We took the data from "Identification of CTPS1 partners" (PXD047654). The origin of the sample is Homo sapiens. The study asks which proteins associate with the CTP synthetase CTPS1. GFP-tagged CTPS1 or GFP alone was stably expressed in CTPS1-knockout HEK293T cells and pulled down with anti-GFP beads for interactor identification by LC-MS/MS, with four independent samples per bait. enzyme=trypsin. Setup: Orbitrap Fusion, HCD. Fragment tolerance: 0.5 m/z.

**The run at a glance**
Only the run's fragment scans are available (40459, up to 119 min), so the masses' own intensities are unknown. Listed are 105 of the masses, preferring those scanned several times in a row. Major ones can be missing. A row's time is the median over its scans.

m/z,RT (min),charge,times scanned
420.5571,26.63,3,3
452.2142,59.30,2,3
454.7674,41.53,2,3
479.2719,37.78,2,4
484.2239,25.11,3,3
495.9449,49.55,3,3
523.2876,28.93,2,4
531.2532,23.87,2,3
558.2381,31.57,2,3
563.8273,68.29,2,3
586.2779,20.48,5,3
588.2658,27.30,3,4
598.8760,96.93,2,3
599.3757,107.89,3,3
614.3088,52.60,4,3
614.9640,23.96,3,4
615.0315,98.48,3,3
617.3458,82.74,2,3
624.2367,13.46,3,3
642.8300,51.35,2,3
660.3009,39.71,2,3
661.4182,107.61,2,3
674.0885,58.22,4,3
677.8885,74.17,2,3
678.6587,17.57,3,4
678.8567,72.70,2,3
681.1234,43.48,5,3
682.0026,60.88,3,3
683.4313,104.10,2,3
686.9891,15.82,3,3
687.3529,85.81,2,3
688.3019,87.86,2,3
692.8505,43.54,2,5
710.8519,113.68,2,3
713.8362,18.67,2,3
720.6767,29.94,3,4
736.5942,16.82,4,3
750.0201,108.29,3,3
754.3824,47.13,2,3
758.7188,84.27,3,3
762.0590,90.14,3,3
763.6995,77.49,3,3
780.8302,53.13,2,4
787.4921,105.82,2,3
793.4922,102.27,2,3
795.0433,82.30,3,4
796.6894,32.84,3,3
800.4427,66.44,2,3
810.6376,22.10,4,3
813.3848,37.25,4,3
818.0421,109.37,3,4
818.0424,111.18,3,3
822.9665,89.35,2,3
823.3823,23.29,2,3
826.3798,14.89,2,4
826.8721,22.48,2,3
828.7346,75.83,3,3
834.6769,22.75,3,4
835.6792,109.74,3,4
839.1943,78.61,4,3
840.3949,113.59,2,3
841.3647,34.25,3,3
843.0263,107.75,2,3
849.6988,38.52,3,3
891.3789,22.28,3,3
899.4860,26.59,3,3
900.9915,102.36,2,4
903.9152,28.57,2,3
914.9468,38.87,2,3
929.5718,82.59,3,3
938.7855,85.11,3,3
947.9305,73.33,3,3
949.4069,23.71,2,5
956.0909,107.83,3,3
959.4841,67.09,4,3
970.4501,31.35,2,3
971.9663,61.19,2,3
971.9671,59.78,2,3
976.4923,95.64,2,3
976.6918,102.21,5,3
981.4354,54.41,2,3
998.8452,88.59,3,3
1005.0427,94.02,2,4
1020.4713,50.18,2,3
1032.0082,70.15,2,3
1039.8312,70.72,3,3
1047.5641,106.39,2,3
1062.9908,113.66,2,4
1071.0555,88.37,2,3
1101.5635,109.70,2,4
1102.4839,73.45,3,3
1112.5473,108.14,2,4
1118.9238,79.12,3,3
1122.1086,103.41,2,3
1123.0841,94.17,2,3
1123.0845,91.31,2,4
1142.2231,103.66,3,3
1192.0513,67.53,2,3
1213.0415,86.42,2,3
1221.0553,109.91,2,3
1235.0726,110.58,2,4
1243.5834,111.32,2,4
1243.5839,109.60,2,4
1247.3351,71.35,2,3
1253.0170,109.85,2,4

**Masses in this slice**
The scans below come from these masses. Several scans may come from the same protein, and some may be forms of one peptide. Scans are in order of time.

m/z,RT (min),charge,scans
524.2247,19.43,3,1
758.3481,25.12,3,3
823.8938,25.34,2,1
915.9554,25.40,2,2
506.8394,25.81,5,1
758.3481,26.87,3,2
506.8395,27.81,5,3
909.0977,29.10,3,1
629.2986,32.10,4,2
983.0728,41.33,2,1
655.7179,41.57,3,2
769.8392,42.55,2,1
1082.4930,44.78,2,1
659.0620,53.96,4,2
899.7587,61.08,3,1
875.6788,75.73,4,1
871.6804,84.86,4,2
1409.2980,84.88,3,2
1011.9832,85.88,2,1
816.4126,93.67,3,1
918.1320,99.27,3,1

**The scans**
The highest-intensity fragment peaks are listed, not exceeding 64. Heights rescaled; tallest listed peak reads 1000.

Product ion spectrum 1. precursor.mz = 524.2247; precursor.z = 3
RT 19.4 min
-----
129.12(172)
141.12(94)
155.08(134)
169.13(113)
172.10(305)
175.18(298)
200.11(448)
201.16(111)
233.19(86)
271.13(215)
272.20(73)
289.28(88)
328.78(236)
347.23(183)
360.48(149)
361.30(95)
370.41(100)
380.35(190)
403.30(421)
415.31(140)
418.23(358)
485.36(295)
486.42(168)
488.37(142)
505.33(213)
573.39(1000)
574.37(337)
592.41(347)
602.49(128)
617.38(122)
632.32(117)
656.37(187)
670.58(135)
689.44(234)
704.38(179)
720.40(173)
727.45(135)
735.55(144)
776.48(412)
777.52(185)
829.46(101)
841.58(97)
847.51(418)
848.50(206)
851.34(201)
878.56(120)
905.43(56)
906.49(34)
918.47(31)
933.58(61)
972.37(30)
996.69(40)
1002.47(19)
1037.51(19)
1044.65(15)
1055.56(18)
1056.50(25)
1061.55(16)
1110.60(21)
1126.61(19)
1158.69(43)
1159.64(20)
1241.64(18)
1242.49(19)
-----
Annotation: 175.18 y(1) | 271.13 y(2)-H2O | 289.28 y(2) | 403.30 y(3) | 573.39 y(5) | 574.37 y(5) isotope | 720.40 y(6) | 851.34 b(9) | 905.43 y(9) | 906.49 y(9) isotope | 1055.56 b(11)
Proposed peptide: MGQM[+15.9949]AMGGAM[+15.9949]GINNR
Est. probability: 55%
Could also be: MGQMAM[+15.9949]GGAM[+15.9949]GINNR 30%; M[+15.9949]GQMAMGGAM[+15.9949]GINNR 15%
The fragments leave the site open.
From: Non-POU domain-containing octamer-binding protein (NONO, Q15233)

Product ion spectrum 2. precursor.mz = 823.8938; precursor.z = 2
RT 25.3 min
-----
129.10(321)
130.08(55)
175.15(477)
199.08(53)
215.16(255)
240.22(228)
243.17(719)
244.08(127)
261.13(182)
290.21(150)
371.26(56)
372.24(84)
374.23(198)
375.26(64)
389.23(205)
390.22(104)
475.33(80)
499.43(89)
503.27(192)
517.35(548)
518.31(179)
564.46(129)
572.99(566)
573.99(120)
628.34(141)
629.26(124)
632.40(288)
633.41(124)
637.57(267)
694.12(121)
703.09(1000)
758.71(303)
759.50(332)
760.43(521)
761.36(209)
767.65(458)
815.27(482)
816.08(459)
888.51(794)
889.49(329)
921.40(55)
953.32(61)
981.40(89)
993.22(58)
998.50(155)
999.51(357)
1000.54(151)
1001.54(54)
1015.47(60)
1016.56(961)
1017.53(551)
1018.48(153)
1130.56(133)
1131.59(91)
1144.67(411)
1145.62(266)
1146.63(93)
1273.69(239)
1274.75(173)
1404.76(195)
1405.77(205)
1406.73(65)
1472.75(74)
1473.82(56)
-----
Annotation: 175.15 y(1) | 215.16 a(2) | 243.17 b(2) | 290.21 y(2) | 371.26 y(3)-H2O | 372.24 y(3)-NH3 | 374.23 b(3) | 375.26 b(3) isotope | 389.23 y(3) | 475.33 a(4) | 499.43 y(4)-H2O or b(8)-H2O++ | 503.27 b(4) | 517.35 y(4) | 518.31 y(4) isotope | 572.99 y(9)++ | 628.34 y(10)-H2O++ | 632.40 y(5) | 633.41 y(5) isotope | 637.57 y(10)++ | 694.12 y(11)-H2O++ | 703.09 y(11)++ | 759.50 b(6) | 760.43 y(6) | 761.36 y(6) isotope | 767.65 y(12)++ | 815.27 precursor-H2O++ | 888.51 y(7) | 889.49 y(7) isotope | 998.50 b(8)-NH3 or y(8)-H2O | 999.51 y(8)-NH3 | 1000.54 y(8)-NH3 isotope | 1015.47 b(8) | 1016.56 y(8) | 1017.53 y(8) isotope | 1130.56 b(9) | 1131.59 b(9) isotope | 1144.67 y(9) | 1145.62 y(9) isotope | 1273.69 y(10) | 1274.75 y(10) isotope | 1404.76 y(11) | 1405.77 y(11) isotope | 1472.75 b(12) | 1473.82 b(12) isotope
Proposed peptide: IEMEKQQQDQVDR
Est. probability: 99%
Could also be: n/a
From: Non-POU domain-containing octamer-binding protein (NONO, Q15233)

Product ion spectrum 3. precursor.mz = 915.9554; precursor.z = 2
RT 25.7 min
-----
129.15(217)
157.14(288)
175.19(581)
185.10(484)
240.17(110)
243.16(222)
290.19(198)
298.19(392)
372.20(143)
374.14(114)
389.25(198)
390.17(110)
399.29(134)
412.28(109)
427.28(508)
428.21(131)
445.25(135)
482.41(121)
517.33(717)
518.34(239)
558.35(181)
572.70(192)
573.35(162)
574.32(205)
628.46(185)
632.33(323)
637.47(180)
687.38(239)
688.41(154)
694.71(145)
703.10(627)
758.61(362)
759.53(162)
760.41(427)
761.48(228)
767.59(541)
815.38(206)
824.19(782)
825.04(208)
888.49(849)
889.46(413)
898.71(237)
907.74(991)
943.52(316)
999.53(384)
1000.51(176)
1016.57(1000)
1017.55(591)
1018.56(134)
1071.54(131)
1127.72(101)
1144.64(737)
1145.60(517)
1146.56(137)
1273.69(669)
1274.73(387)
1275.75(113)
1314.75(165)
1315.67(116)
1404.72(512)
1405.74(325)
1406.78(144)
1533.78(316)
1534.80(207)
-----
Against scan 2, the neutral mass is about 184.12 Da heavier. The peaks in common include scan 2's y(7), y(8), y(9), y(10), y(10)++, y(11), y(11)++ and y(12)++. Shifted by that mass: that scan's b(2) to 427.28 (b(4) here), b(3) to 558.35 (b(5) here), b(4) to 687.38 (b(6) here), b(6) to 943.52 (b(8) here), b(9) to 1314.75 (b(11) here).
Annotation: 157.14 a(2) or y(1)-H2O | 175.19 y(1) | 185.10 b(2) | 290.19 y(2) | 298.19 b(3) | 372.20 y(3)-NH3 | 389.25 y(3) | 399.29 a(4) | 427.28 b(4) | 428.21 b(4) isotope | 517.33 y(4) | 518.34 y(4) isotope | 558.35 b(5) | 628.46 y(10)-H2O++ | 632.33 y(5) | 637.47 y(10)++ | 687.38 b(6) | 703.10 y(11)++ | 760.41 y(6) | 761.48 y(6) isotope | 767.59 y(12)++ | 824.19 y(13)++ | 888.49 y(7) | 889.46 y(7) isotope | 943.52 b(8) | 999.53 y(8)-NH3 | 1000.51 y(8)-NH3 isotope | 1016.57 y(8) | 1017.55 y(8) isotope | 1071.54 b(9) | 1144.64 y(9) | 1145.60 y(9) isotope | 1273.69 y(10) | 1274.73 y(10) isotope | 1314.75 b(11) | 1315.67 b(11) isotope | 1404.72 y(11) | 1405.74 y(11) isotope | 1533.78 y(12) | 1534.80 y(12) isotope
Proposed peptide: ALIEMEKQQQDQVDR
Est. probability: 99%
Could also be: n/a
From: Non-POU domain-containing octamer-binding protein (NONO, Q15233)

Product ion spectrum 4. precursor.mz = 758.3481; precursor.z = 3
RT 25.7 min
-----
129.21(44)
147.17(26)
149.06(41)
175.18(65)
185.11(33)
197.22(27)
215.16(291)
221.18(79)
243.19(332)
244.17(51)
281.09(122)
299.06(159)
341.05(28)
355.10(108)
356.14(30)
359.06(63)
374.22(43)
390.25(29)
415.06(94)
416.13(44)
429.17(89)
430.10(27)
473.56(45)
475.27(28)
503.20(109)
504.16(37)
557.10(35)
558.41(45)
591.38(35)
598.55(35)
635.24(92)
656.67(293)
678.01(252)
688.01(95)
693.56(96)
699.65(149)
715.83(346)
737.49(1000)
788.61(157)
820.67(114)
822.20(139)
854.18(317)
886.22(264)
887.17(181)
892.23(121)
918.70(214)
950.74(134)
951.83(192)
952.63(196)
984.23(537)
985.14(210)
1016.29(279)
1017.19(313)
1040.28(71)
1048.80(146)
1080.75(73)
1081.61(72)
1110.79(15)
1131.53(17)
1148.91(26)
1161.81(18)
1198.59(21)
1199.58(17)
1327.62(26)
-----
Annotation: 175.18 y(1) | 215.16 a(2) | 243.19 b(2) | 374.22 b(3) | 503.20 b(4) | 504.16 b(4) isotope | 678.01 y(16)+++ | 820.67 y(13)++ | 886.22 y(14)++ | 950.74 y(15)++ | 1016.29 y(16)++ | 1080.75 y(17)++ | 1198.59 b(10) | 1199.58 b(10) isotope | 1327.62 b(11)
Proposed peptide: LEMEMEAARHEHQVM[+15.9949]LM[+15.9949]R
Est. probability: 90%
Could also be: LEMEM[+15.9949]EAARHEHQVM[+15.9949]LMR 5%
The fragments leave the site open.
From: Non-POU domain-containing octamer-binding protein (NONO, Q15233)

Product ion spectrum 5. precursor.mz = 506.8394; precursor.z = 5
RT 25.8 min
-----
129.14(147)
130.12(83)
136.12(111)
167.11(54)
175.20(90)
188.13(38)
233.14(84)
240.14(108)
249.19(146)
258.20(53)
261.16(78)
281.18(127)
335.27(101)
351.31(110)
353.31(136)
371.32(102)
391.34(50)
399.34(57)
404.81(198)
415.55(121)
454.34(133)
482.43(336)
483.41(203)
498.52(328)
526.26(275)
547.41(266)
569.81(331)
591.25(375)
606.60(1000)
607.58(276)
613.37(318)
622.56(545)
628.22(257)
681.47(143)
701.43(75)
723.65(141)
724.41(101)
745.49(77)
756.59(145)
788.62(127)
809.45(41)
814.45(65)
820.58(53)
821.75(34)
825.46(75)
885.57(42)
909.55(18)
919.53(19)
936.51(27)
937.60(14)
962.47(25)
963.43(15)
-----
Annotation: 175.20 y(1) | 240.14 b(2)-H2O | 258.20 b(2) | 353.31 b(3)-H2O | 371.32 b(3) | 547.41 y(13)+++ | 591.25 y(14)+++ | 613.37 b(5)-H2O | 681.47 y(5) | 809.45 y(6) | 820.58 y(13)++
Proposed peptide: EKLEMEMEAARHEHQVM[+15.9949]LM[+15.9949]R
Est. probability: 90%
Could also be: n/a
From: Non-POU domain-containing octamer-binding protein (NONO, Q15233)

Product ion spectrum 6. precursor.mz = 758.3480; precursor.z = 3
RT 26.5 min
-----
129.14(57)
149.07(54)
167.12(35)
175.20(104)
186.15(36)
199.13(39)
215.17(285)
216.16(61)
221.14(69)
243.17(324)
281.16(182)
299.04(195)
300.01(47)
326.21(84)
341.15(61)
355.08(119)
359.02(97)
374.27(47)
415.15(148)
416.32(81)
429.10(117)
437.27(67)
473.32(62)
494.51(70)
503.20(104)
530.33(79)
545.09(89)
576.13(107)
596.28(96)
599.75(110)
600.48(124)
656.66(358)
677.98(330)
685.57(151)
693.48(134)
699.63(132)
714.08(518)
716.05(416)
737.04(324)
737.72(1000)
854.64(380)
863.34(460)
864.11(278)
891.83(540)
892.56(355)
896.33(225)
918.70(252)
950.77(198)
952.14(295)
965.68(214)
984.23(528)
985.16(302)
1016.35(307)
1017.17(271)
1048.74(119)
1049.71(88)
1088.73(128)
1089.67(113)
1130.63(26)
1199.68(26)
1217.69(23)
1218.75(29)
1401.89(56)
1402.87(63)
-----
Annotation: 175.20 y(1) | 215.17 a(2) | 243.17 b(2) | 374.27 b(3) | 494.51 b(12)+++ | 503.20 b(4) | 656.66 b(16)+++ | 677.98 y(16)+++ | 854.64 b(14)++ | 950.77 y(15)++ | 984.23 b(16)++ | 1016.35 y(16)++
Proposed peptide: LEMEM[+15.9949]EAARHEHQVM[+15.9949]LMR
Est. probability: 40%
Could also be: LEMEMEAARHEHQVM[+15.9949]LM[+15.9949]R 35%; LEMEM[+15.9949]EAARHEHQVMLM[+15.9949]R 10%
The fragments leave the site open.
From: Non-POU domain-containing octamer-binding protein (NONO, Q15233)

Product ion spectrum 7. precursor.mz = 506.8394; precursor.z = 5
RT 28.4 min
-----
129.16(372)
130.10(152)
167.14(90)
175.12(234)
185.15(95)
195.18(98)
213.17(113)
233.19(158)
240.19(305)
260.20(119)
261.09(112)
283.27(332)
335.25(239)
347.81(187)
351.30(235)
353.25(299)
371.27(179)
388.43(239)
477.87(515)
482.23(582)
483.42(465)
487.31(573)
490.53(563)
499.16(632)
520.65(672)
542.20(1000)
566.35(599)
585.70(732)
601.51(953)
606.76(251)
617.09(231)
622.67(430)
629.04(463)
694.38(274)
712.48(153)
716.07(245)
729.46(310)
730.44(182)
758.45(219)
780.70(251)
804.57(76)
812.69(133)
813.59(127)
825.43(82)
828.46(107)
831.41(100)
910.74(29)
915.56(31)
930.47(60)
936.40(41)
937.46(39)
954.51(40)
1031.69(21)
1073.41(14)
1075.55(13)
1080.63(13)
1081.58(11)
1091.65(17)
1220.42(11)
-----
Annotation: 175.12 y(1) | 240.19 b(2)-H2O | 353.25 b(3)-H2O | 371.27 b(3) | 482.23 b(4)-H2O | 499.16 y(12)+++ | 542.20 y(13)+++ | 566.35 y(4) | 585.70 y(14)+++ | 629.04 y(15)+++ | 712.48 y(11)++ | 758.45 y(18)+++ or b(6)-H2O | 812.69 y(13)++ | 930.47 y(7)
Proposed peptide: EKLEM[+15.9949]EMEAARHEHQVMLM[+15.9949]R
Est. probability: 45%
Could also be: EKLEM[+15.9949]EMEAARHEHQVM[+15.9949]LMR 35%; EKLEMEM[+15.9949]EAARHEHQVMLM[+15.9949]R 10%; EKLEMEM[+15.9949]EAARHEHQVM[+15.9949]LMR 5%
The fragments leave the site open.
From: Non-POU domain-containing octamer-binding protein (NONO, Q15233)

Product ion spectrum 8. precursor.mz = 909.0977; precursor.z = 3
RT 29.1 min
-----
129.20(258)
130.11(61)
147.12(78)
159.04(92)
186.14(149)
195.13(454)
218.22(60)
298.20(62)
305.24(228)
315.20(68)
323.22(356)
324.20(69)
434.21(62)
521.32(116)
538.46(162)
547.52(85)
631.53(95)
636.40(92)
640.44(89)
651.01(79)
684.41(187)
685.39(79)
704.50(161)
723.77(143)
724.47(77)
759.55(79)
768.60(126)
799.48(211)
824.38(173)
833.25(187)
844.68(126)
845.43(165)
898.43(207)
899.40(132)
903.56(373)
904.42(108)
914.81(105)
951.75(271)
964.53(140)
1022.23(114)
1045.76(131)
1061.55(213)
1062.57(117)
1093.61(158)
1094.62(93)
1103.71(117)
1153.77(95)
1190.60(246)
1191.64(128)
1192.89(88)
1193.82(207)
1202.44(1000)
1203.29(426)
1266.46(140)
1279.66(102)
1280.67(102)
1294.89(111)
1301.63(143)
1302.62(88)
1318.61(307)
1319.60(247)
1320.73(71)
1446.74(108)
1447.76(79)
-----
Annotation: 129.20 y(1)-H2O | 147.12 y(1) | 159.04 immonium W | 195.13 b(2) | 218.22 y(2) | 305.24 y(3) | 323.22 b(3) | 434.21 y(4) | 521.32 y(5) or b(5) | 547.52 b(11)++ | 631.53 b(12)-H2O++ | 636.40 b(6) | 640.44 b(12)++ | 684.41 y(6) | 685.39 y(6) isotope | 704.50 b(13)++ | 723.77 y(12)++ | 759.55 b(14)-H2O++ | 768.60 b(14)++ | 799.48 y(7) | 824.38 b(8) | 833.25 b(15)++ | 844.68 y(22)+++ | 898.43 y(8) | 899.40 y(8) isotope | 914.81 b(16)++ | 951.75 y(16)++ | 1045.76 y(18)++ | 1061.55 y(9) | 1062.57 y(9) isotope | 1093.61 b(11) | 1094.62 b(11) isotope | 1153.77 y(20)++ | 1190.60 y(10) | 1191.64 y(10) isotope | 1202.44 y(21)++ | 1266.46 y(22)++ | 1279.66 b(12) | 1280.67 b(12) isotope | 1294.89 y(23)++ | 1301.63 y(11)-NH3 | 1302.62 y(11)-NH3 isotope | 1318.61 y(11) | 1319.60 y(11) isotope | 1446.74 y(12) | 1447.76 y(12) isotope
Proposed peptide: HGKPTDSTPATWKQEYVDYSESAK
Est. probability: 99%
Could also be: n/a
From: H/ACA ribonucleoprotein complex subunit DKC1 (DKC1, O60832)

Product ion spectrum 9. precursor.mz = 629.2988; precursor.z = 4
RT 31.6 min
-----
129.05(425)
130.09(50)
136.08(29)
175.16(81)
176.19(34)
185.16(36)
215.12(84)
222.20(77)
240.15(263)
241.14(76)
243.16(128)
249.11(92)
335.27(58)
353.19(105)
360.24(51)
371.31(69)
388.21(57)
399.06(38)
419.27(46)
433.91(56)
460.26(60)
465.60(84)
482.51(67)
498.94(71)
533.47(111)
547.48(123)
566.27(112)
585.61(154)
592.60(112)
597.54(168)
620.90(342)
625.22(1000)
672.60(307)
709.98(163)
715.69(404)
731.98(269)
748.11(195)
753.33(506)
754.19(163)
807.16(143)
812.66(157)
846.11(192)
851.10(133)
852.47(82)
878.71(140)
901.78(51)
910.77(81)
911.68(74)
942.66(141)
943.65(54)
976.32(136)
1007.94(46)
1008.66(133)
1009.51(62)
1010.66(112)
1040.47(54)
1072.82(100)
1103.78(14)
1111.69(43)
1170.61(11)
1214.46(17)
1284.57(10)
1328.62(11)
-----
Compared with scan 5, the neutral mass is about 15.99 Da lighter. Shared peaks include scan 5's b(3) and y(1). Shifted by that mass, divided by the ion's charge: scan 5's y(13)++ to 812.66.
Annotation: 175.16 y(1) | 240.15 b(2)-H2O | 353.19 b(3)-H2O | 371.31 b(3) | 419.27 y(3) | 498.94 y(12)+++ | 566.27 y(4) | 625.22 precursor-H2O++++ | 672.60 y(16)+++ | 715.69 y(17)+++ | 748.11 y(12)++ | 753.33 y(18)+++ | 812.66 y(13)++ | 852.47 b(14)-H2O++ | 942.66 y(15)++ | 1007.94 y(16)++ | 1072.82 y(17)++
Proposed peptide: EKLEMEMEAARHEHQVM[+15.9949]LMR
Est. probability: 85%
Could also be: EKLEMEMEAARHEHQVMLM[+15.9949]R 10%
The fragments leave the site open.
From: Non-POU domain-containing octamer-binding protein (NONO, Q15233)

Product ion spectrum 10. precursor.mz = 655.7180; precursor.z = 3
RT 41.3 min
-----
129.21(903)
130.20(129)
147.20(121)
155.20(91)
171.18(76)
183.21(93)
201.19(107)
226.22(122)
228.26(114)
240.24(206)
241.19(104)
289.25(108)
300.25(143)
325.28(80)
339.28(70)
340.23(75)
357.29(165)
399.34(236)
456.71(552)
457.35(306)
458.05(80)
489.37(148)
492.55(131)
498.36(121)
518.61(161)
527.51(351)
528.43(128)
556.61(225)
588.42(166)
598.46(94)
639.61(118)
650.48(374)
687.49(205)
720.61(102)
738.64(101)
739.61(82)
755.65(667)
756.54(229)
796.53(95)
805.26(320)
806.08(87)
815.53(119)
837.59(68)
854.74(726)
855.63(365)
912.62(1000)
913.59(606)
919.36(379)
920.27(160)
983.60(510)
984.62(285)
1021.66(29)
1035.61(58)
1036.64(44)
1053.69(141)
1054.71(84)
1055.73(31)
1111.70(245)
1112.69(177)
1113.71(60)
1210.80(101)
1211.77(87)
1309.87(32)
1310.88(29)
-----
Annotation: 129.21 y(1)-H2O | 147.20 y(1) | 201.19 y(2)-NH3 | 240.24 b(2)-H2O | 289.25 y(3) | 339.28 b(3)-H2O | 340.23 b(3)-NH3 | 357.29 b(3) | 456.71 y(9)++ | 489.37 y(5) | 492.55 y(10)++ | 518.61 b(10)-H2O++ | 527.51 b(10)++ | 556.61 y(11)++ | 588.42 y(6) | 687.49 y(7) | 755.65 y(15)++ | 805.26 y(16)++ | 815.53 y(8) | 837.59 b(8)-NH3 | 854.74 y(17)++ | 912.62 y(9) | 913.59 y(9) isotope | 919.36 y(18)++ | 983.60 y(10) | 984.62 y(10) isotope | 1035.61 b(10)-H2O | 1053.69 b(10) | 1054.71 b(10) isotope | 1111.70 y(11) | 1112.69 y(11) isotope | 1210.80 y(12) | 1211.77 y(12) isotope | 1309.87 y(13) | 1310.88 y(13) isotope
Proposed peptide: KEVVAEVVKAPQVVAEAAK
Est. probability: 99%
Could also be: n/a
From: H/ACA ribonucleoprotein complex subunit DKC1 (DKC1, O60832)

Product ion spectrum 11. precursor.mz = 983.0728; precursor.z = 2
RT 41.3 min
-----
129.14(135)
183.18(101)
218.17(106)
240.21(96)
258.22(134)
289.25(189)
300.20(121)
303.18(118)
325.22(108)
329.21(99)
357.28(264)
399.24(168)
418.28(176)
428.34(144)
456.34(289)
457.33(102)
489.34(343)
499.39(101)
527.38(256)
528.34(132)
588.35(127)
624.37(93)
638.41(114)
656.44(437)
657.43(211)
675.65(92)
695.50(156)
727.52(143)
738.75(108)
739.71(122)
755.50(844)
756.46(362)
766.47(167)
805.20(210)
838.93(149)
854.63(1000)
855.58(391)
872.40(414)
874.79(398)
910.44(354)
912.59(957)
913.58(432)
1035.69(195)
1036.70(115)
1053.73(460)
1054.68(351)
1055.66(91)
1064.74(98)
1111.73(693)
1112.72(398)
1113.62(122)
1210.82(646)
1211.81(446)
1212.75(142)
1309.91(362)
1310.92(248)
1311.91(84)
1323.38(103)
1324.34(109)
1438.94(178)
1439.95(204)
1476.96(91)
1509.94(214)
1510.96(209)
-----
The same neutral mass as scan 10, in a different charge state and at about the same time. Shared peaks include scan 10's y(3), y(5), y(6), y(9), y(11), y(12), y(13) and y(16)++.
Annotation: 129.14 y(1)-H2O | 218.17 y(2) | 240.21 b(2)-H2O | 258.22 b(2) | 289.25 y(3) | 329.21 a(3) | 357.28 b(3) | 418.28 y(4) | 428.34 a(4) | 456.34 b(4) | 457.33 b(4) isotope | 489.34 y(5) | 499.39 a(5) | 527.38 b(5) | 588.35 y(6) | 638.41 b(6)-H2O | 656.44 b(6) | 657.43 b(6) isotope | 727.52 a(7) | 755.50 b(7) | 756.46 b(7) isotope | 805.20 y(16)++ | 854.63 b(8) or y(17)++ | 874.79 b(17)++ | 912.59 y(9) | 913.58 y(9) isotope | 1035.69 b(10)-H2O | 1053.73 b(10) | 1054.68 b(10) isotope | 1111.73 y(11) | 1112.72 y(11) isotope | 1210.82 y(12) | 1211.81 y(12) isotope | 1309.91 y(13) | 1310.92 y(13) isotope | 1438.94 y(14) | 1476.96 b(14) | 1509.94 y(15) | 1510.96 y(15) isotope
Proposed peptide: KEVVAEVVKAPQVVAEAAK
Est. probability: 99%
Could also be: n/a
From: H/ACA ribonucleoprotein complex subunit DKC1 (DKC1, O60832)

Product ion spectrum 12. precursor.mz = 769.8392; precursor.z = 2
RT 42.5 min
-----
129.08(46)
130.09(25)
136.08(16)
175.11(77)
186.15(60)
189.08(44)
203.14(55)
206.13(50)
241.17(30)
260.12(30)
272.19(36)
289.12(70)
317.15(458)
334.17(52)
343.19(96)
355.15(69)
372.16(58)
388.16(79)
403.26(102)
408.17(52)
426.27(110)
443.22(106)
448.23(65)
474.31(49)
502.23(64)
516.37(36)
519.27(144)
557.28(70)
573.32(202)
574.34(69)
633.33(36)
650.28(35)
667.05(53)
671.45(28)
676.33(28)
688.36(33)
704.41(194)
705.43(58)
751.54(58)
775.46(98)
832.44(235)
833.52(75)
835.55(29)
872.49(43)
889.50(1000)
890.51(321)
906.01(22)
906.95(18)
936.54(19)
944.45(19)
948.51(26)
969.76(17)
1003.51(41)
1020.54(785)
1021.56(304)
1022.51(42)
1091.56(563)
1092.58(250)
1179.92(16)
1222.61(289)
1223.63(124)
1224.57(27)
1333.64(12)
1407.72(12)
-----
Annotation: 175.11 y(1) | 189.08 b(2) | 272.19 y(2)-NH3 | 317.15 b(3) | 388.16 y(7)++ | 403.26 y(3) | 448.23 b(4) | 502.23 b(5)-NH3 | 516.37 y(4) | 519.27 b(5) | 573.32 y(5) | 574.34 y(5) isotope | 633.33 b(6)-NH3 | 650.28 b(6) | 704.41 y(6) | 705.43 y(6) isotope | 775.46 y(7) | 832.44 y(8) | 833.52 y(8) isotope | 872.49 y(9)-NH3 | 889.50 y(9) | 890.51 y(9) isotope | 948.51 b(10)-H2O | 1003.51 y(10)-NH3 | 1020.54 y(10) | 1021.56 y(10) isotope | 1091.56 y(11) | 1092.58 y(11) isotope | 1222.61 y(12) | 1223.63 y(12) isotope | 1333.64 y(13)-NH3 | 1407.72 y(14)
Proposed peptide: MGQMAMGGAMGINNR
Est. probability: 99%
Could also be: n/a
From: Non-POU domain-containing octamer-binding protein (NONO, Q15233)

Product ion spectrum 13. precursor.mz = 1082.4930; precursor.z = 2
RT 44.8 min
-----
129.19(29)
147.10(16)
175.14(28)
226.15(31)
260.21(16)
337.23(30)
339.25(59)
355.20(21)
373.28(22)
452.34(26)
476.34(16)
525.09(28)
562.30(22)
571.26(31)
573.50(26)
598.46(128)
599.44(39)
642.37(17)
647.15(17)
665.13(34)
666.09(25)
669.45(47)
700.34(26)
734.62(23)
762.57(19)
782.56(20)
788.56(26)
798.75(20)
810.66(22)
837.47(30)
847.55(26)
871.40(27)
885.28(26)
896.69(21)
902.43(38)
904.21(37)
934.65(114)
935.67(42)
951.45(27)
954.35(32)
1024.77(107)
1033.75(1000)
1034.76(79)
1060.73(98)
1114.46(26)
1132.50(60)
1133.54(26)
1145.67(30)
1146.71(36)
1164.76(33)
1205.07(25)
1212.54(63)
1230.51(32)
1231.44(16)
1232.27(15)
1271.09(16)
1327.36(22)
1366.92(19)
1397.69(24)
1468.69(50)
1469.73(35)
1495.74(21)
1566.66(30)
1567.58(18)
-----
Annotation: 147.10 y(1) | 260.21 y(2) | 355.20 b(3)-H3PO4 | 373.28 y(3) | 571.26 b(5)-H3PO4 | 598.46 y(5) | 599.44 y(5) isotope | 669.45 y(6) | 700.34 b(6)-H3PO4 | 837.47 y(8) | 885.28 b(7) | 902.43 b(8)-H3PO4 | 904.21 b(17)-H3PO4++ | 934.65 y(9) | 935.67 y(9) isotope | 1033.75 precursor-H3PO4++ | 1132.50 b(10)-H3PO4 | 1133.54 b(10)-H3PO4 isotope | 1146.71 y(11)-H2O | 1164.76 y(11) | 1212.54 b(10)-H2O | 1230.51 b(10) | 1231.44 b(10) isotope | 1397.69 b(13)-H3PO4 | 1468.69 b(14)-H3PO4 | 1469.73 b(14)-H3PO4 isotope | 1566.66 b(14) | 1567.58 b(14) isotope
Proposed peptide: RES[+79.9663]ESESDETPPAAPQLIK
Est. probability: 80%
Could also be: RESES[+79.9663]ESDETPPAAPQLIK 15%
The fragments leave the site open.
From: H/ACA ribonucleoprotein complex subunit DKC1 (DKC1, O60832)

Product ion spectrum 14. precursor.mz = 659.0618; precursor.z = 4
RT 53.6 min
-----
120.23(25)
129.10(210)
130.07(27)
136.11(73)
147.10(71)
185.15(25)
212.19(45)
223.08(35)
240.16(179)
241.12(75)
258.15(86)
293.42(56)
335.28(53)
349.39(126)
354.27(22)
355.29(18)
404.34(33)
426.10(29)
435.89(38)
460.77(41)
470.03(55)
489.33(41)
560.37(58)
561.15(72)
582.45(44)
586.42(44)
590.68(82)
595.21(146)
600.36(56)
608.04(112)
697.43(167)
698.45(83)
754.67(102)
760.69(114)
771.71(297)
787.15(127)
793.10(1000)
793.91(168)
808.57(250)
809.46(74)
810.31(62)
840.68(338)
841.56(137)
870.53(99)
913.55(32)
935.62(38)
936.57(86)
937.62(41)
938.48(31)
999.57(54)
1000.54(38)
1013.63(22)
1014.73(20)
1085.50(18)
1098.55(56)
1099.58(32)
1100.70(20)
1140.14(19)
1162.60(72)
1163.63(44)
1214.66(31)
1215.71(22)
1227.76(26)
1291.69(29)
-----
Annotation: 120.23 immonium F | 129.10 y(1)-H2O | 136.11 immonium Y | 147.10 y(1) | 240.16 b(2)-H2O | 258.15 b(2) | 354.27 y(5)++ | 435.89 y(6)++ | 489.33 y(3) | 754.67 y(11)-H2O++ or y(18)-H2O+++ | 760.69 y(18)+++ | 793.10 y(19)+++ | 808.57 b(7)-H2O | 840.68 y(13)++ | 870.53 y(6) | 936.57 b(8)-H2O | 937.62 b(8)-H2O isotope | 1013.63 y(16)++ | 1162.60 y(8) | 1163.63 y(8) isotope | 1291.69 y(9)
Proposed peptide: EQPPRFAQPGSFEYEYAM[+15.9949]RWK
Est. probability: 99%
Could also be: n/a
From: Non-POU domain-containing octamer-binding protein (NONO, Q15233)

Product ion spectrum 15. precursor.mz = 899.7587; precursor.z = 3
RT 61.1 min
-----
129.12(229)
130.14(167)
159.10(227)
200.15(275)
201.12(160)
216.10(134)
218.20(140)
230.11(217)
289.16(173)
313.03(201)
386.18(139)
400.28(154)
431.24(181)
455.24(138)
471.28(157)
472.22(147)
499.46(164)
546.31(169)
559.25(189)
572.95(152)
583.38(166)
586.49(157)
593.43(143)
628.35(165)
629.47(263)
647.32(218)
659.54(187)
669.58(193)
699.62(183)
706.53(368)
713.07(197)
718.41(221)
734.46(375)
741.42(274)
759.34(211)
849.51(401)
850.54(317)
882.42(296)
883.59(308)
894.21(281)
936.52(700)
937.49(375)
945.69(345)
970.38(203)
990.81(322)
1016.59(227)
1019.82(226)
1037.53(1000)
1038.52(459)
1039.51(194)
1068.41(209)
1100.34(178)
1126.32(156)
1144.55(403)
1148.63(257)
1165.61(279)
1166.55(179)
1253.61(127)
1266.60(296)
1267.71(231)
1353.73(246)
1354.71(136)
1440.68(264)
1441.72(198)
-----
Annotation: 129.12 y(1)-H2O | 159.10 immonium W | 200.15 y(2)-H2O | 218.20 y(2) | 230.11 b(3) | 289.16 y(3) | 431.24 y(5) | 455.24 b(5)-NH3 | 546.31 y(6) | 559.25 b(6) | 572.95 b(11)++ | 583.38 y(12)++ | 628.35 b(7)-H2O | 647.32 y(7) | 734.46 y(8) | 741.42 b(8)-H2O | 759.34 b(8) | 849.51 y(9) | 894.21 precursor-H2O+++ | 936.52 y(10) | 937.49 y(10) isotope | 945.69 b(9) | 970.38 y(19)++ | 1016.59 b(10) | 1037.53 y(11) | 1038.52 y(11) isotope | 1144.55 b(11) | 1148.63 y(12)-NH3 | 1165.61 y(12) | 1166.55 y(12) isotope | 1266.60 y(13) | 1267.71 y(13) isotope | 1353.73 y(14) | 1354.71 y(14) isotope | 1440.68 y(15) | 1441.72 y(15) isotope
Proposed peptide: AASQNSSLWAQLSSTQTSDSTDAAAAK
Est. probability: 99%
Could also be: n/a
From: Tubulin epsilon and delta complex protein 2 (TEDC2, Q7L2K0)

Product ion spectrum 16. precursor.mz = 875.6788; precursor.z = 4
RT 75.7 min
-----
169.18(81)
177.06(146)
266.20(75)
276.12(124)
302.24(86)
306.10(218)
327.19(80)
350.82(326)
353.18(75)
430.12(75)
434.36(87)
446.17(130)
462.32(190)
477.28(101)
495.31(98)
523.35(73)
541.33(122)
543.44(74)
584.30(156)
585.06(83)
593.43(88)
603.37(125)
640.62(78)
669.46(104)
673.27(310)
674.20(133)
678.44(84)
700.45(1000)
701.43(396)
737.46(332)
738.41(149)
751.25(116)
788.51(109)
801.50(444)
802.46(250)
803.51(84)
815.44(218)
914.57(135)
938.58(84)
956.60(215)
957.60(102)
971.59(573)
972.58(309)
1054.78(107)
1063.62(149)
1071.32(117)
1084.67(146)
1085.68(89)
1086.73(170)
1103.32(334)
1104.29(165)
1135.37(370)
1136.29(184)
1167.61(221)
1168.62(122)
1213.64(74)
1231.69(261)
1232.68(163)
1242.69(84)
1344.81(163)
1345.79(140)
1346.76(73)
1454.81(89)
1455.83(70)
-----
Annotation: 276.12 b(3) | 302.24 y(5)++ | 350.82 y(6)++ | 523.35 b(6)-H2O | 541.33 b(6) | 593.43 y(11)++ | 603.37 y(5) | 700.45 y(6) | 701.43 y(6) isotope | 737.46 b(8) | 738.41 b(8) isotope | 801.50 y(7) | 802.46 y(7) isotope | 914.57 y(8) | 971.59 y(9) | 972.58 y(9) isotope | 1063.62 b(12) | 1084.67 y(10) | 1085.68 y(10) isotope | 1086.73 y(21)++ | 1135.37 y(22)++ | 1167.61 y(11)-H2O | 1168.62 y(11)-H2O isotope | 1213.64 b(14)-H2O | 1231.69 b(14) | 1232.68 b(14) isotope | 1242.69 y(12) | 1454.81 y(14) | 1455.83 y(14) isotope
Proposed peptide: GAM[+15.9949]PPAPVPAGTPAPPGPATM[+31.9898]MPDGTLGLTPPTTER
Est. probability: 20%
Could also be: GAM[+15.9949]PPAPVPAGTPAPPGPATMM[+31.9898]PDGTLGLTPPTTER 20%
The fragments leave the site open.
From: Non-POU domain-containing octamer-binding protein (NONO, Q15233), if the peptide is right

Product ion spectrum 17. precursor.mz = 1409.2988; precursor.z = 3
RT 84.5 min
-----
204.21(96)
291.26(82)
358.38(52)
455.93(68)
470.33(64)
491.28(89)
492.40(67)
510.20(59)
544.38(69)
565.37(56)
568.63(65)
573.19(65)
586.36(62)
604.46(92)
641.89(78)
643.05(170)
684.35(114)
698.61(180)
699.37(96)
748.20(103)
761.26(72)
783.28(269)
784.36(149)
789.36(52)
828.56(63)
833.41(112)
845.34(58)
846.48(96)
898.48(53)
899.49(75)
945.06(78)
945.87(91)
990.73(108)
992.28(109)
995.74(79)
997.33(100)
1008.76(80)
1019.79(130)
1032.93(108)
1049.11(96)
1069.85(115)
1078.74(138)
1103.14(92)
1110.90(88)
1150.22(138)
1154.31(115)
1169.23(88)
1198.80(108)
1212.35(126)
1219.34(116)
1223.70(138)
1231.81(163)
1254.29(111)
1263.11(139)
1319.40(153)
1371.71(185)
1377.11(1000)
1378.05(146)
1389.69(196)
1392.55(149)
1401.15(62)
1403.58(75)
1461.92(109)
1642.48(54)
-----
Annotation: no assignments
Proposed peptide: no peptide assigned

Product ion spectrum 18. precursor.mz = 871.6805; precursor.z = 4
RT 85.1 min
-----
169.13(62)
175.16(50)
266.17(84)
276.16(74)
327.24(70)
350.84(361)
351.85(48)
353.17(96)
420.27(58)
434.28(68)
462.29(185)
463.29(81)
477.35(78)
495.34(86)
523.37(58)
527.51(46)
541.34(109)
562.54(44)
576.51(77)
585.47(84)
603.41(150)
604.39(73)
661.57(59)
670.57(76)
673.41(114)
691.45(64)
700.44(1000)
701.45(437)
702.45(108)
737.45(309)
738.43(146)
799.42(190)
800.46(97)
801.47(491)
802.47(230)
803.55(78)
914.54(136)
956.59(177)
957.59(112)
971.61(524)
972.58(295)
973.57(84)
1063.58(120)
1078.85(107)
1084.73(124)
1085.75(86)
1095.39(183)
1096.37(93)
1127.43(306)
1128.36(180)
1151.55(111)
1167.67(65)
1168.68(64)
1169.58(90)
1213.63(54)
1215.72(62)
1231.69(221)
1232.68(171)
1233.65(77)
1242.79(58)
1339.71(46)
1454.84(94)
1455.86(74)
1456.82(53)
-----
Annotation: 175.16 y(1) | 276.16 b(3) | 350.84 y(6)++ | 523.37 b(6)-H2O | 541.34 b(6) | 603.41 y(5) | 604.39 y(5) isotope | 700.44 y(6) | 701.45 y(6) isotope | 737.45 b(8) | 738.43 b(8) isotope | 801.47 y(7) | 802.47 y(7) isotope | 914.54 y(8) | 971.61 y(9) | 972.58 y(9) isotope | 1063.58 b(12) | 1078.85 y(21)++ | 1084.73 y(10) | 1085.75 y(10) isotope | 1127.43 y(22)++ | 1167.67 y(11)-H2O | 1213.63 b(14)-H2O | 1231.69 b(14) | 1232.68 b(14) isotope | 1242.79 y(12) | 1339.71 y(13)-H2O | 1454.84 y(14) | 1455.86 y(14) isotope
Proposed peptide: GAM[+15.9949]PPAPVPAGTPAPPGPATMM[+15.9949]PDGTLGLTPPTTER
Est. probability: 45%
Could also be: GAM[+15.9949]PPAPVPAGTPAPPGPATM[+15.9949]MPDGTLGLTPPTTER 45%
The fragments leave the site open.
From: Non-POU domain-containing octamer-binding protein (NONO, Q15233)

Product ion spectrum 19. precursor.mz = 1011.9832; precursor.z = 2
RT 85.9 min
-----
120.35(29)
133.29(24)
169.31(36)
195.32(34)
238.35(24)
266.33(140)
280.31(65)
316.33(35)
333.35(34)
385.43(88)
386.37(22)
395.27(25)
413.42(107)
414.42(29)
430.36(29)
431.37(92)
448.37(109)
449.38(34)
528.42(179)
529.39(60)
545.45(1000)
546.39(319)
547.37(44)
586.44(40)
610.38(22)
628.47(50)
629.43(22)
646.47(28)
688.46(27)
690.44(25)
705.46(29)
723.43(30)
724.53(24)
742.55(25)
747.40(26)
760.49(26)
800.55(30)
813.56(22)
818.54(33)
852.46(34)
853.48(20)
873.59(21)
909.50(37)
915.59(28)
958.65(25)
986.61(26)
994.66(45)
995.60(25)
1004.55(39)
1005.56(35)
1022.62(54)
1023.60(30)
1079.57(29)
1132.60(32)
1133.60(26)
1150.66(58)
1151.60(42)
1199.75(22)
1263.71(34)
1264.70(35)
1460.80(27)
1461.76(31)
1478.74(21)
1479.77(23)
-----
Annotation: 133.29 y(1) | 280.31 y(2) | 316.33 b(3)-NH3 | 430.36 y(4)-H2O | 431.37 y(4)-NH3 | 448.37 y(4) | 449.38 y(4) isotope | 528.42 y(5)-NH3 | 529.39 y(5)-NH3 isotope | 545.45 y(5) | 546.39 y(5) isotope | 628.47 y(6)-H2O | 646.47 y(6) | 705.46 b(7)-H2O | 723.43 b(7) | 742.55 y(8)-H2O | 760.49 y(8) | 852.46 b(8) | 853.48 b(8) isotope | 873.59 y(9) | 909.50 b(9) | 994.66 a(10) | 1004.55 b(10)-H2O | 1022.62 b(10) | 1023.60 b(10) isotope | 1079.57 b(11) | 1132.60 b(12)-H2O | 1150.66 b(12) | 1151.60 b(12) isotope | 1263.71 b(13) | 1460.80 b(16)-H2O | 1461.76 b(16)-NH3 | 1478.74 b(16) | 1479.77 b(16) isotope
Proposed peptide: FGQAATM[+15.9949]EGIGAIGGTPPAFN
Est. probability: 99%
Could also be: n/a
From: Non-POU domain-containing octamer-binding protein (NONO, Q15233)

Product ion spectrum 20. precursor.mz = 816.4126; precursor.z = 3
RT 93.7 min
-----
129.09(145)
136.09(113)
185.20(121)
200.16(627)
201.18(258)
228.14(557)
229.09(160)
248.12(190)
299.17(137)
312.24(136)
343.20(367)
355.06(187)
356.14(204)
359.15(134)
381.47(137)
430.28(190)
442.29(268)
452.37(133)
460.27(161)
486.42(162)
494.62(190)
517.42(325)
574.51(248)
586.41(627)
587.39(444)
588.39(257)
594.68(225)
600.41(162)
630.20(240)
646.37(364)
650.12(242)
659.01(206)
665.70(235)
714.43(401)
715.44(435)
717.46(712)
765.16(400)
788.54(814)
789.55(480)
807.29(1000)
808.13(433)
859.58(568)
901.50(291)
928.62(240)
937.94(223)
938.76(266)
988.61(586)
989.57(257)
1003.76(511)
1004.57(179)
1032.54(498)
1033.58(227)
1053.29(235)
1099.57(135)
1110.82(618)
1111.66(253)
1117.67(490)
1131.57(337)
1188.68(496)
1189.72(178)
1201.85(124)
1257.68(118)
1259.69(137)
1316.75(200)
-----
Annotation: 129.09 y(1)-H2O | 200.16 a(2) | 228.14 b(2) | 343.20 b(3) | 430.28 y(8)++ | 442.29 b(4) | 517.42 y(4) | 594.68 y(11)++ | 646.37 y(5) | 650.12 y(12)-H2O++ | 659.01 y(12)++ | 717.46 y(6) | 788.54 y(7) | 789.55 y(7) isotope | 859.58 y(8) | 901.50 b(8) or b(17)++ | 937.94 y(17)++ | 988.61 y(9) | 989.57 y(9) isotope | 1003.76 y(18)++ | 1032.54 b(9) | 1033.58 b(9) isotope | 1053.29 y(19)++ | 1099.57 y(10)-H2O | 1110.82 y(20)++ | 1117.67 y(10) | 1131.57 b(10) | 1188.68 y(11) | 1189.72 y(11) isotope | 1259.69 b(11) | 1316.75 y(12)
Proposed peptide: NLDVMKEAMVQAEEAAAEITRK
Est. probability: 99%
Could also be: n/a
From: Nucleolar protein 56 (NOP56, O00567)

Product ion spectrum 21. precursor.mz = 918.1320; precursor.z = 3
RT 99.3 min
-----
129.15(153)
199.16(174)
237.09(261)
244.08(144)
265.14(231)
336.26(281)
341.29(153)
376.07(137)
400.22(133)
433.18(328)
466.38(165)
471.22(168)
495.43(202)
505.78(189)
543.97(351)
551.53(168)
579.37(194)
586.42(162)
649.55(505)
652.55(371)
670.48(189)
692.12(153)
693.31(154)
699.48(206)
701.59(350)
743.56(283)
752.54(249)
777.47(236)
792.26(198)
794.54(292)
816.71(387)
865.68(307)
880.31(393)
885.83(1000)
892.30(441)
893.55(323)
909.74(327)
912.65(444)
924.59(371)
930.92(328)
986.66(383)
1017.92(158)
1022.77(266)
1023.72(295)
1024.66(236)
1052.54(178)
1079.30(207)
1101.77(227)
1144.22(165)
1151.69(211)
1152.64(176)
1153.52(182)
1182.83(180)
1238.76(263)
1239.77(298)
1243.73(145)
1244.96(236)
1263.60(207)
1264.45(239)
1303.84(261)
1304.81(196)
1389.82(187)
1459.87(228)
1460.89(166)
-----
Annotation: no assignments
Proposed peptide: no confident match

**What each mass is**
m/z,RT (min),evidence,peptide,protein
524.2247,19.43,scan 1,MGQM[+15.9949]AMGGAM[+15.9949]GINNR (site uncertain),NONO
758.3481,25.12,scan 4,LEMEMEAARHEHQVM[+15.9949]LM[+15.9949]R (site uncertain),NONO
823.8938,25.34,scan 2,IEMEKQQQDQVDR,NONO
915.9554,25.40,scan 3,ALIEMEKQQQDQVDR,NONO
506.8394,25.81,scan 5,EKLEMEMEAARHEHQVM[+15.9949]LM[+15.9949]R,NONO
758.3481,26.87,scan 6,LEMEM[+15.9949]EAARHEHQVM[+15.9949]LMR (site uncertain),NONO
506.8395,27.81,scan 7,EKLEM[+15.9949]EMEAARHEHQVMLM[+15.9949]R (site uncertain),NONO
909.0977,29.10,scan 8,HGKPTDSTPATWKQEYVDYSESAK,DKC1
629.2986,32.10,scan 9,EKLEMEMEAARHEHQVM[+15.9949]LMR (site uncertain),NONO
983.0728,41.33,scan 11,KEVVAEVVKAPQVVAEAAK,DKC1
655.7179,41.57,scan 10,KEVVAEVVKAPQVVAEAAK,DKC1
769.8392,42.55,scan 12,MGQMAMGGAMGINNR,NONO
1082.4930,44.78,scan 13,RES[+79.9663]ESESDETPPAAPQLIK (site uncertain),DKC1
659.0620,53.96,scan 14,EQPPRFAQPGSFEYEYAM[+15.9949]RWK,NONO
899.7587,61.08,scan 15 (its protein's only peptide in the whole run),AASQNSSLWAQLSSTQTSDSTDAAAAK,TEDC2 (rests on one peptide)
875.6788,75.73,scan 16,GAM[+15.9949]PPAPVPAGTPAPPGPATM[+31.9898]MPDGTLGLTPPTTER (only a guess),"NONO, if the peptide is right"
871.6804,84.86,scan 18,GAM[+15.9949]PPAPVPAGTPAPPGPATMM[+15.9949]PDGTLGLTPPTTER (site uncertain),NONO
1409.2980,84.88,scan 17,unknown,-
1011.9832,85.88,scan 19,FGQAATM[+15.9949]EGIGAIGGTPPAFN,NONO
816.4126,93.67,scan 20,NLDVMKEAMVQAEEAAAEITRK,NOP56
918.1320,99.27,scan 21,unknown,-

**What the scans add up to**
- Scans 1, 2, 3, 4, 5, 6, 7, 9, 12, 14, 18 and 19: 8 peptides of Non-POU domain-containing octamer-binding protein (NONO, Q15233). These scans cover residues 252-287, 294-313 and 384-455 of its 471 residues. Scan 16 may belong here too.
- Scans 8, 10, 11 and 13: 3 peptides of H/ACA ribonucleoprotein complex subunit DKC1 (DKC1, O60832). These scans cover residues 401-443 and 449-467 of its 514 residues.